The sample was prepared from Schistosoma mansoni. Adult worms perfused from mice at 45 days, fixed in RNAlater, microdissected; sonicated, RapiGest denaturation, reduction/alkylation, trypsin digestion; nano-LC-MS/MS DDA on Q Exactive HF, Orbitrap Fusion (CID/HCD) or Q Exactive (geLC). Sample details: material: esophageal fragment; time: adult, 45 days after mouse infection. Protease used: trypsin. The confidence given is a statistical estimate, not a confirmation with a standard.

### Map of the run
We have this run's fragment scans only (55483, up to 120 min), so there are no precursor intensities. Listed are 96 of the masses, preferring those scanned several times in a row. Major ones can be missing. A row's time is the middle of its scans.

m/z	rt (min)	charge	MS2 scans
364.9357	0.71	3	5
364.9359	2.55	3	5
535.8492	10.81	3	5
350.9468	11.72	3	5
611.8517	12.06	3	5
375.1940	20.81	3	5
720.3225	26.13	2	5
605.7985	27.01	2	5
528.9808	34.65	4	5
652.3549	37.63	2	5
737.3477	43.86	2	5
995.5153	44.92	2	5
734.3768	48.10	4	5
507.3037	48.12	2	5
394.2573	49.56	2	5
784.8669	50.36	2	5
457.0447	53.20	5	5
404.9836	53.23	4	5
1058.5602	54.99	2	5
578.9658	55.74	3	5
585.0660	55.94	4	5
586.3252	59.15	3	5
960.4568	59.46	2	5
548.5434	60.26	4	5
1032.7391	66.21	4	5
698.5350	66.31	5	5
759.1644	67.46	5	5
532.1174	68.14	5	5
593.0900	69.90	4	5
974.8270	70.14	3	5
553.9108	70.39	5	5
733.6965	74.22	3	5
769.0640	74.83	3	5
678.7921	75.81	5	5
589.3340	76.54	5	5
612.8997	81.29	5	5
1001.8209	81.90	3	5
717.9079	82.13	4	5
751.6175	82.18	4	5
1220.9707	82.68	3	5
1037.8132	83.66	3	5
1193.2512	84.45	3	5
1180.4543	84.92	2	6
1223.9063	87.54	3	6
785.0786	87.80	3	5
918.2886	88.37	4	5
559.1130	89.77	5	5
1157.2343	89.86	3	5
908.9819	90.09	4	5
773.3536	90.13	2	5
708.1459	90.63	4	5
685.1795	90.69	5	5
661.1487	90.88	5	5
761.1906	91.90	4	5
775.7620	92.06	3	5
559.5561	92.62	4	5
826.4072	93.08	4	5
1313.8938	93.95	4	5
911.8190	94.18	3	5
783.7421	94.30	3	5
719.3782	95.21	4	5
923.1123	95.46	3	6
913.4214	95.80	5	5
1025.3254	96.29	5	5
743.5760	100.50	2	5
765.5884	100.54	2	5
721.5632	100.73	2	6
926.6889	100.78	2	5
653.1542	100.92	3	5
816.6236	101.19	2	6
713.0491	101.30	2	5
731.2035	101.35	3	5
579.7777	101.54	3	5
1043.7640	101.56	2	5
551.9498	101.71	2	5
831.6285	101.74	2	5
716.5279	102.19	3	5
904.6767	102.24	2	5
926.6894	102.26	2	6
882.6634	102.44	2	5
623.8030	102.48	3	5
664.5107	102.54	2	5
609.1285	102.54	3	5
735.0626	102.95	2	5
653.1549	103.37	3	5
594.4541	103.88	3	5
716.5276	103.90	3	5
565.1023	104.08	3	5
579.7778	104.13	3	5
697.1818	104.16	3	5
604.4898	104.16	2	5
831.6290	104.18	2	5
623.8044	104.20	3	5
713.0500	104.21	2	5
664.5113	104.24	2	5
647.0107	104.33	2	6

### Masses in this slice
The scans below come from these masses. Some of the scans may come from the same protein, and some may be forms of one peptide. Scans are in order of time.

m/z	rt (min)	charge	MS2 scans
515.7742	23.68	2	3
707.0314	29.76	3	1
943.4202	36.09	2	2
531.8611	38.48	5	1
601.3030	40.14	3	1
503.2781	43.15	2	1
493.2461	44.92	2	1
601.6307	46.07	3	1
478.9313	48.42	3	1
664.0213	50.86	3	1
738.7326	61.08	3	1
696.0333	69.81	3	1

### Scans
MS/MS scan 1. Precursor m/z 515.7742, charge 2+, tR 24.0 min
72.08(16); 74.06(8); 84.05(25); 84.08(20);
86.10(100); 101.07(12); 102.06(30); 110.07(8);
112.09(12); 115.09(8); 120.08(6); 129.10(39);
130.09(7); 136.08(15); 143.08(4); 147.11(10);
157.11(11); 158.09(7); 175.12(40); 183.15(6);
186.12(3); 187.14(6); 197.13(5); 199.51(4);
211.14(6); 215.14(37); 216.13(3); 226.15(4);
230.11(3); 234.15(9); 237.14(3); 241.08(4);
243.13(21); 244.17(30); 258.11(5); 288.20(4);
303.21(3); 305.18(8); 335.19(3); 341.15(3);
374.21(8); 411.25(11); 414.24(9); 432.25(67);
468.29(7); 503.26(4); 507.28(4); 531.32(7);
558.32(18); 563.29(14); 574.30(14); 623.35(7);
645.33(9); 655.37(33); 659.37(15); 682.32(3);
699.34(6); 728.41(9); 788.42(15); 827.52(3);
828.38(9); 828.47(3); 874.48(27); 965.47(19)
Putative IDs:
- IEEGAVPTSK | 0.99
Protein: Dihydrolipoyllysine-residue succinyltransferase component of 2-oxoglutarate dehydrogenase complex, mitochondrial (A0A3Q0KJW2)
Peak identities: y(1) at 147.11, y(2) at 234.15, y(3) at 335.19, y(4) at 432.25, y(5) at 531.32, y(7) at 659.37, y(8) at 788.42, b(2) at 243.13, y(1)-H2O at 129.10, y(1)-NH3 at 130.09, y(2)-H2O at 216.13, y(4)-H2O at 414.24, a(2) at 215.14, int(EGA) at 258.11, Imm-V at 72.08, Imm-T at 74.06, Imm-E-H2O at 84.05, Imm-K-NH3 at 84.08, Imm-L/I at 86.10, Imm-E at 102.06

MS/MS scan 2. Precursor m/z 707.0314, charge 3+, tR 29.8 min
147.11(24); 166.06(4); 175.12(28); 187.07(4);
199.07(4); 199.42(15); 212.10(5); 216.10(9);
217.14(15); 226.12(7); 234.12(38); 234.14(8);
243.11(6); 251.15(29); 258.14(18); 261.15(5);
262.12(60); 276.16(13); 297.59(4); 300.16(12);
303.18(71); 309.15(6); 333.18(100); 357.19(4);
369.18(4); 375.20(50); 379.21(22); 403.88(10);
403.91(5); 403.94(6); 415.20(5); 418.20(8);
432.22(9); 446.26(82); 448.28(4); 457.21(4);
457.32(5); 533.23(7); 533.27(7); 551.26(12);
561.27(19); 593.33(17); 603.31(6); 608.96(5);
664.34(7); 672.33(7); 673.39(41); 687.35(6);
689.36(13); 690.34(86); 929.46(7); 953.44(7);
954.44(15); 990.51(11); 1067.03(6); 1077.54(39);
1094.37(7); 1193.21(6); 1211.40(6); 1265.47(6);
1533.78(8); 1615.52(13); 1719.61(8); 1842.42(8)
Putative IDs:
- LHQPPNQNISSTEPQTISK | 0.99
Protein: Oxysterol-binding protein (A0A3Q0KTU9)
Peak identities: y(1) at 147.11, y(2) at 234.14, y(4) at 448.28, y(6) at 673.39, y(9) at 990.51, y(10) at 1077.54, b(2) at 251.15, b(3) at 379.21, b(6) at 687.35, b(8) at 929.46

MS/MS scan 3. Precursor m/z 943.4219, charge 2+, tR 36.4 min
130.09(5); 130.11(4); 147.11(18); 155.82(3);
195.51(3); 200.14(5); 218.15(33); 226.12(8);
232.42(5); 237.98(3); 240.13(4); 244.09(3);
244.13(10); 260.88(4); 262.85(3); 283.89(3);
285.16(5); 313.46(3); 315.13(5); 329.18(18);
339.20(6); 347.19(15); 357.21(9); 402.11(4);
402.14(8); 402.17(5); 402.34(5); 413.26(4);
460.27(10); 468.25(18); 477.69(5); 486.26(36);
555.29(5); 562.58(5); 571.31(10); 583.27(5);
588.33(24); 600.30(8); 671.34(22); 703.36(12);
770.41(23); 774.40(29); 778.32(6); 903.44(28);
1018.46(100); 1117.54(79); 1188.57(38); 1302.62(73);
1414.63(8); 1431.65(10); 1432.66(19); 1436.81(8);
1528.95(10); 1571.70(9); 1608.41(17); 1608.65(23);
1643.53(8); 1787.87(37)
Putative IDs: not identified

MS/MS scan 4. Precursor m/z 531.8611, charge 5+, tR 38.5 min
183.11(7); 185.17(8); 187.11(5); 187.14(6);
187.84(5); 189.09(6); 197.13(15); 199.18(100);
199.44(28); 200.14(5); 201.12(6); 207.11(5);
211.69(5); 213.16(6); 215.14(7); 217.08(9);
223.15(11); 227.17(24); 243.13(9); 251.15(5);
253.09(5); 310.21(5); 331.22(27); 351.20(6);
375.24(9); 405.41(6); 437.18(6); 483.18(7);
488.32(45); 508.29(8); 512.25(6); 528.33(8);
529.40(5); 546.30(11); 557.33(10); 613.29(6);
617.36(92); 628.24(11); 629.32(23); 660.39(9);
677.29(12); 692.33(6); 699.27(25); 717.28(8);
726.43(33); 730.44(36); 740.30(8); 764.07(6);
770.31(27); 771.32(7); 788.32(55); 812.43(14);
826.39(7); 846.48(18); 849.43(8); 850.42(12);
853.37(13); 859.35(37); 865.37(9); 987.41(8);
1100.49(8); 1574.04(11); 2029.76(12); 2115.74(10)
Putative IDs: no peptide assigned

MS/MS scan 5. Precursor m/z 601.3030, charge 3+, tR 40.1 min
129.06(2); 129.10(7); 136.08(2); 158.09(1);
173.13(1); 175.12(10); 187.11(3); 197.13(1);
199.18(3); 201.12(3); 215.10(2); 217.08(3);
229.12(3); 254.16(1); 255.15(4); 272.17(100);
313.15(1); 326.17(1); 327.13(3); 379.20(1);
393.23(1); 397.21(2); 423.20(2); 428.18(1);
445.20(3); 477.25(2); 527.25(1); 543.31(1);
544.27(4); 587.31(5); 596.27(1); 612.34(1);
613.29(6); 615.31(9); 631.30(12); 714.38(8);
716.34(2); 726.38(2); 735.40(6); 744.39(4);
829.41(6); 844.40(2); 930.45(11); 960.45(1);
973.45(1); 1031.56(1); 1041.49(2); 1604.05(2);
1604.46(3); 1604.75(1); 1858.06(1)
Putative IDs:
- NSKDVSIQTDVDLDPR | 0.99
Protein: 13 kDa tegumental antigen Sm13 (Q94759)
Peak identities: y(1) at 175.12, y(2) at 272.17, y(5) at 615.31, y(6) at 714.38, y(7) at 829.41, y(8) at 930.45, b(4) at 445.20, b(5) at 544.27, b(6) at 631.30, b(7) at 744.39, y(1)-NH3 at 158.09, y(2)-H2O at 254.16, y(2)-NH3 at 255.15, y(9)-NH3 at 1041.49, b(3)-NH3 at 313.15, b(4)-NH3 at 428.18, b(5)-NH3 at 527.25, b(6)-H2O at 613.29, b(7)-H2O at 726.38, int(SI-CO) at 173.13, int(VS) at 187.11, int(SI) at 201.12, int(DV) at 215.10, int(TD) at 217.08, int(DL) at 229.12, int(LDP) at 326.17

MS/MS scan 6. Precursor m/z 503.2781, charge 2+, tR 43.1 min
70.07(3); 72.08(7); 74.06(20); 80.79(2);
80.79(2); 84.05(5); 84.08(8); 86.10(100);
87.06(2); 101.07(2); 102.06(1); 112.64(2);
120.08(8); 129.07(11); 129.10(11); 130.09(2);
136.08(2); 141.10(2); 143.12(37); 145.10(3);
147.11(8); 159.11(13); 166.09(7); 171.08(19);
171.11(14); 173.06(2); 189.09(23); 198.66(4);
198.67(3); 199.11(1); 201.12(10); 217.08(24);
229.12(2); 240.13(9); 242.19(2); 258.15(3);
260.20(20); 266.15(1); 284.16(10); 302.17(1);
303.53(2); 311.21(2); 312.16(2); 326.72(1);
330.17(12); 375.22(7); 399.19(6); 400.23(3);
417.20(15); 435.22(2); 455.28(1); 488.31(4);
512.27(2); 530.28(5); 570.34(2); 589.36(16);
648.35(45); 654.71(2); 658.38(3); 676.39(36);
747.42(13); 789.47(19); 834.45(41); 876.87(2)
Putative IDs:
- TDISTLDLK | 0.99
Protein: Carbonic anhydrase (A0A3Q0KSG2)
Peak identities: y(1) at 147.11, y(2) at 260.20, y(3) at 375.22, y(4) at 488.31, y(5) at 589.36, y(6) at 676.39, y(7) at 789.47, b(2) at 217.08, b(3) at 330.17, b(4) at 417.20, y(1)-H2O at 129.10, y(1)-NH3 at 130.09, y(2)-H2O at 242.19, y(6)-H2O at 658.38, b(3)-H2O at 312.16, b(4)-H2O at 399.19, a(1) at 74.06, a(2) at 189.09, a(3) at 302.17, int(IS) at 201.12, int(DI) at 229.12, Imm-K-NH3 at 84.08, Imm-L/I at 86.10

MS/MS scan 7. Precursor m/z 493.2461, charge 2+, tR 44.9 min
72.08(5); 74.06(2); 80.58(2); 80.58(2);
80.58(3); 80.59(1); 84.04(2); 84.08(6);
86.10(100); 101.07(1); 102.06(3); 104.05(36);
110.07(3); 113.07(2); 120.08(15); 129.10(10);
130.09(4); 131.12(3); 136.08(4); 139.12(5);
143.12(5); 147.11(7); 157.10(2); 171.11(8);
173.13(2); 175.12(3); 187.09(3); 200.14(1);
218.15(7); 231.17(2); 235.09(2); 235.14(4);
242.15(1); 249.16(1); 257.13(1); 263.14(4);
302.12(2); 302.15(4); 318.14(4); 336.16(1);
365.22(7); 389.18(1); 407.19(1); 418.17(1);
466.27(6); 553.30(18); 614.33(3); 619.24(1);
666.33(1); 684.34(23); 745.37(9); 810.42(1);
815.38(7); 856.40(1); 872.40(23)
Putative IDs:
- LGMMSTFAK | 0.99
Protein: Dihydrolipoyllysine-residue succinyltransferase component of 2-oxoglutarate dehydrogenase complex, mitochondrial (A0A3Q0KJW2)
Peak identities: y(1) at 147.11, y(2) at 218.15, y(3) at 365.22, y(4) at 466.27, y(5) at 553.30, y(6) at 684.34, y(7) at 815.38, y(8) at 872.40, b(2) at 171.11, b(3) at 302.15, y(1)-H2O at 129.10, y(1)-NH3 at 130.09, y(2)-H2O at 200.14, y(6)-H2O at 666.33, a(2) at 143.12, int(STF-H2O) at 318.14, int(STF) at 336.16, int(STFA) at 407.19, Imm-T at 74.06, Imm-K-NH3 at 84.08, Imm-L/I at 86.10, Imm-M at 104.05, Imm-F at 120.08

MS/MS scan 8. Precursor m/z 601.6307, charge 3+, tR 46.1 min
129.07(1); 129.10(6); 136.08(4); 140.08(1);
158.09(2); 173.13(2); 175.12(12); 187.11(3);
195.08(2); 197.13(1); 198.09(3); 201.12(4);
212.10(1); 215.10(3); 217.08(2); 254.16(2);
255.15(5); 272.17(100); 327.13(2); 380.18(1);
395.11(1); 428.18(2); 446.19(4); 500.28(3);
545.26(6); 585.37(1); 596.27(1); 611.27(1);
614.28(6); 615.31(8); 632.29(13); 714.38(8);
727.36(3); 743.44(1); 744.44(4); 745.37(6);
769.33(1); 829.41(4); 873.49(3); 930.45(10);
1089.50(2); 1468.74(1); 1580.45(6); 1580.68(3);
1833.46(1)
Compared with scan 5, this peptide measures about 0.98 Da heavier. Shared peaks include that scan's y(1), y(2), y(5), y(6), y(7) and y(8). Moved by the same mass: scan 5's b(4) to 446.19, b(5) to 545.26, b(6) to 632.29, b(7) to 745.37.
Putative IDs:
- N[Deamidated]SKDVSIQTDVDLDPR | 0.98
Protein: 13 kDa tegumental antigen Sm13 (Q94759)
Peak identities: y(1) at 175.12, y(2) at 272.17, y(4) at 500.28, y(5) at 615.31, y(6) at 714.38, y(7) at 829.41, y(8) at 930.45, b(4) at 446.19, b(5) at 545.26, b(6) at 632.29, b(7) at 745.37, b(10) at 1089.50, y(1)-NH3 at 158.09, y(2)-H2O at 254.16, y(2)-NH3 at 255.15, b(4)-H2O at 428.18, b(6)-H2O at 614.28, b(7)-H2O at 727.36, int(SI-CO) at 173.13, int(VS) at 187.11, int(SI) at 201.12, int(DV) at 215.10, int(TD) at 217.08

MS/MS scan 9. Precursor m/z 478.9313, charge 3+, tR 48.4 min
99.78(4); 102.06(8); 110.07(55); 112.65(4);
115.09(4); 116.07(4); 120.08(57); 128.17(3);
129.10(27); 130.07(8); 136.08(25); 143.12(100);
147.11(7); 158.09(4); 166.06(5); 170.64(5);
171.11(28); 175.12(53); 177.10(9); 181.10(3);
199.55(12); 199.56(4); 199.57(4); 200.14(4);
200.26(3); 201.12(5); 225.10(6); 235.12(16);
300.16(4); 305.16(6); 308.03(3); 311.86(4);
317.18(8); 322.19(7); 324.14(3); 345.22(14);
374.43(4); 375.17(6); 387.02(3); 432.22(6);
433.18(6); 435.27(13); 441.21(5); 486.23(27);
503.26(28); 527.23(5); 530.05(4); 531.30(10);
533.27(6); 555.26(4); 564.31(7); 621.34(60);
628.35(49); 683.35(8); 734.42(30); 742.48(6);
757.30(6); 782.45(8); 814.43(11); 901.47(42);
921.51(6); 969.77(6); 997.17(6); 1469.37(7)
Putative IDs:
- KPYNPTLGEIFR | 0.99
Protein: Oxysterol-binding protein (A0A3Q0KTU9)
Peak identities: y(1) at 175.12, y(2) at 322.19, y(3) at 435.27, y(4) at 564.31, y(5) at 621.34, y(6) at 734.42, b(4) at 503.26, y(1)-NH3 at 158.09, y(2)-NH3 at 305.16, b(4)-NH3 at 486.23, b(6)-H2O at 683.35, int(PYN) at 375.17, Imm-E at 102.06, Imm-F at 120.08, Imm-Y at 136.08
Further peaks fit a co-eluting peptide: AVEPHSWPWAVR [z=3] - b(2) at 171.11, b(3) at 300.16, y(3) at 345.22, y(4) at 531.30, y(5) at 628.35, y(6) at 814.43, y(7) at 901.47

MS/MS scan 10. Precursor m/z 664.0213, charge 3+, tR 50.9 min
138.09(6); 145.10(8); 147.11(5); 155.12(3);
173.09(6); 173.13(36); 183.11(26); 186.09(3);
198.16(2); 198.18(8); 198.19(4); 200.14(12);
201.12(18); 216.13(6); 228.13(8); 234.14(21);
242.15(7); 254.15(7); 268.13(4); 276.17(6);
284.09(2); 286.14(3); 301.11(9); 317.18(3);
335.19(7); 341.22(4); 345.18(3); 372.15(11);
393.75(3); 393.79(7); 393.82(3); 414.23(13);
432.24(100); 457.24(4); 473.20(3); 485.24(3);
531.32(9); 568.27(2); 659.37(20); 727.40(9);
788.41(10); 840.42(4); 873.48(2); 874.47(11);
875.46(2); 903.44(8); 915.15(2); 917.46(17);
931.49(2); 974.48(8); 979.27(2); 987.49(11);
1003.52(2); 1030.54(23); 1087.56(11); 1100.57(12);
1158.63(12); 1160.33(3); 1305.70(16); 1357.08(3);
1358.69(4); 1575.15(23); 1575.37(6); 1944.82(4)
Compared with scan 1, this peptide measures about 959.51 Da heavier. The peaks in common include that scan's y(1), y(2), y(3), y(4), y(5), y(7) and y(8).
Putative IDs:
- VTAGQDIFKIEEGAVPTSK | 0.99
Protein: Dihydrolipoyllysine-residue succinyltransferase component of 2-oxoglutarate dehydrogenase complex, mitochondrial (A0A3Q0KJW2)
Peak identities: y(1) at 147.11, y(2) at 234.14, y(3) at 335.19, y(4) at 432.24, y(5) at 531.32, y(7) at 659.37, y(8) at 788.41, y(9) at 917.46, y(10) at 1030.54, y(11) at 1158.63, y(12) at 1305.70, b(2) at 201.12, b(5) at 457.24, y(2)-H2O at 216.13, y(3)-H2O at 317.18, y(4)-H2O at 414.23, b(2)-H2O at 183.11, b(3)-H2O at 254.15, a(2) at 173.13, int(TA-CO) at 145.10, int(TA) at 173.09, int(GQ) at 186.09, int(GAV) at 228.13, int(PTS-H2O) at 268.13, int(FK) at 276.17, int(PTS) at 286.14, int(GQD) at 301.11, int(AGQD) at 372.15

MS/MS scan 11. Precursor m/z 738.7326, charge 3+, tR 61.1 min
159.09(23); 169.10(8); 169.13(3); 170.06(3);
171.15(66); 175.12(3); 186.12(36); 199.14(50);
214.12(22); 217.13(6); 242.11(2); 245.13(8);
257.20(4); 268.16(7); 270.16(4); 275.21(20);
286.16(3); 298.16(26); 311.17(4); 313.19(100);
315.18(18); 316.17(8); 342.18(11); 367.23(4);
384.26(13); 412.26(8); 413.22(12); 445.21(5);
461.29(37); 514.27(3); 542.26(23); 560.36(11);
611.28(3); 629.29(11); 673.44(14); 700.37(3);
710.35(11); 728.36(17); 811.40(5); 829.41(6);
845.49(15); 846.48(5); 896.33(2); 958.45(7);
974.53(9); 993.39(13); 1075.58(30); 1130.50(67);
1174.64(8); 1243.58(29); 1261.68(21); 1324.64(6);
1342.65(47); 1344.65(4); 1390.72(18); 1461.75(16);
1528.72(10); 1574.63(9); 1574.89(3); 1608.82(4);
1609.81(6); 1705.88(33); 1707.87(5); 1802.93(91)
Putative IDs:
- VVNVPPFAESVTEGDIVWKK | 0.99
Protein: Dihydrolipoyllysine-residue succinyltransferase component of 2-oxoglutarate dehydrogenase complex, mitochondrial (A0A3Q0KJW2)
Peak identities: y(2) at 275.21, y(3) at 461.29, y(4) at 560.36, y(5) at 673.44, y(7) at 845.49, y(8) at 974.53, y(9) at 1075.58, y(10) at 1174.64, y(11) at 1261.68, y(12) at 1390.72, y(13) at 1461.75, y(14) at 1608.82, y(15) at 1705.88, y(16) at 1802.93, b(2) at 199.14, b(3) at 313.19, b(4) at 412.26, y(2)-H2O at 257.20, a(2) at 171.15, a(4) at 384.26, int(VN-CO) at 186.12, int(VN) at 214.12, int(PF-CO) at 217.13, int(PF) at 245.13, int(VW) at 286.16, int(NVP) at 311.17, int(WK) at 315.18, int(PFA) at 316.17, int(PPF) at 342.18, int(PPFA) at 413.22, int(PFAE) at 445.21, int(DIVW) at 514.27, int(PPFAE) at 542.26, int(PPFAES) at 629.29, Imm-W at 159.09, y(14) 13C at 1609.81

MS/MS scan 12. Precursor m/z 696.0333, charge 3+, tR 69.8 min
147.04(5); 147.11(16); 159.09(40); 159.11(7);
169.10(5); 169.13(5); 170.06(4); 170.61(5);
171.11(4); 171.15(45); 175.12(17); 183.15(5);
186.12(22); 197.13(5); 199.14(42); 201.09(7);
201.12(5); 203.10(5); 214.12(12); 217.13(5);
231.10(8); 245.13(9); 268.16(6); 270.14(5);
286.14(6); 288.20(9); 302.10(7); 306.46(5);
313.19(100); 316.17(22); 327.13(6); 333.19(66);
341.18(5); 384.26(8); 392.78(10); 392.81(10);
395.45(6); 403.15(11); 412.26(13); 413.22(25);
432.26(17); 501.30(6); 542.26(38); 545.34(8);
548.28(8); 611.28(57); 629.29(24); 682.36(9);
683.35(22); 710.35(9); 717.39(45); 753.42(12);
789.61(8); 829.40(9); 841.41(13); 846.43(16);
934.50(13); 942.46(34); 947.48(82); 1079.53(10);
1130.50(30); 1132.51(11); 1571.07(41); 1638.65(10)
Relative to scan 11, the neutral mass is about 128.10 Da lighter. Recurring here: scan 11's b(2), b(3) and b(4). Shifted by that mass: scan 11's y(2) to 147.11 (y(1) here), y(3) to 333.19 (y(2) here), y(4) to 432.26 (y(3) here), y(5) to 545.34 (y(4) here), y(7) to 717.39 (y(6) here).
Putative IDs:
- VVNVPPFAESVTEGDIVWK | 0.99
Protein: Dihydrolipoyllysine-residue succinyltransferase component of 2-oxoglutarate dehydrogenase complex, mitochondrial (A0A3Q0KJW2)
Peak identities: y(1) at 147.11, y(2) at 333.19, y(3) at 432.26, y(4) at 545.34, y(6) at 717.39, y(7) at 846.43, y(8) at 947.48, b(2) at 199.14, b(3) at 313.19, b(4) at 412.26, b(7) at 753.42, y(2)-NH3 at 316.17, y(7)-NH3 at 829.40, a(2) at 171.15, a(4) at 384.26, int(VP-CO) at 169.13, int(VN-CO) at 186.12, int(VP) at 197.13, int(AE) at 201.09, int(VT) at 201.12, int(TE-CO) at 203.10, int(VN) at 214.12, int(PF-CO) at 217.13, int(TE) at 231.10, int(PF) at 245.13, int(GDI) at 286.14, int(EGD) at 302.10, int(TEGD) at 403.15, int(PPFA) at 413.22, int(PPFAE) at 542.26, int(PPFAES) at 629.29, Imm-W at 159.09

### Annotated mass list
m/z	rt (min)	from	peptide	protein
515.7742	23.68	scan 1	IEEGAVPTSK	Dihydrolipoyllysine-residue succinyltransferase component of 2-oxoglutarate dehydrogenase complex, mitochondrial (A0A3Q0KJW2)
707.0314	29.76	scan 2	LHQPPNQNISSTEPQTISK	Oxysterol-binding protein (A0A3Q0KTU9)
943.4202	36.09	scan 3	unknown	-
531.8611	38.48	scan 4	unknown	-
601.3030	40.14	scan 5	NSKDVSIQTDVDLDPR	13 kDa tegumental antigen Sm13 (Q94759)
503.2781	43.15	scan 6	TDISTLDLK	Carbonic anhydrase (A0A3Q0KSG2)
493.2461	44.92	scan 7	LGMMSTFAK	Dihydrolipoyllysine-residue succinyltransferase component of 2-oxoglutarate dehydrogenase complex, mitochondrial (A0A3Q0KJW2)
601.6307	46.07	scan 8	N[Deamidated]SKDVSIQTDVDLDPR	13 kDa tegumental antigen Sm13 (Q94759)
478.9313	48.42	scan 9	KPYNPTLGEIFR	Oxysterol-binding protein (A0A3Q0KTU9)
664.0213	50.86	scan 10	VTAGQDIFKIEEGAVPTSK	Dihydrolipoyllysine-residue succinyltransferase component of 2-oxoglutarate dehydrogenase complex, mitochondrial (A0A3Q0KJW2)
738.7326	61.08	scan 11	VVNVPPFAESVTEGDIVWKK	Dihydrolipoyllysine-residue succinyltransferase component of 2-oxoglutarate dehydrogenase complex, mitochondrial (A0A3Q0KJW2)
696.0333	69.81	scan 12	VVNVPPFAESVTEGDIVWK	Dihydrolipoyllysine-residue succinyltransferase component of 2-oxoglutarate dehydrogenase complex, mitochondrial (A0A3Q0KJW2)

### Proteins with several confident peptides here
- Scans 1, 7, 10, 11 and 12: 5 peptides of Dihydrolipoyllysine-residue succinyltransferase component of 2-oxoglutarate dehydrogenase complex, mitochondrial (A0A3Q0KJW2). These scans cover residues 60-79, 122-140 and 251-259 of its 424 residues.
- Scans 2 and 9: 2 peptides of Oxysterol-binding protein (A0A3Q0KTU9). These scans cover residues 531-542 and 819-837 of its 883 residues.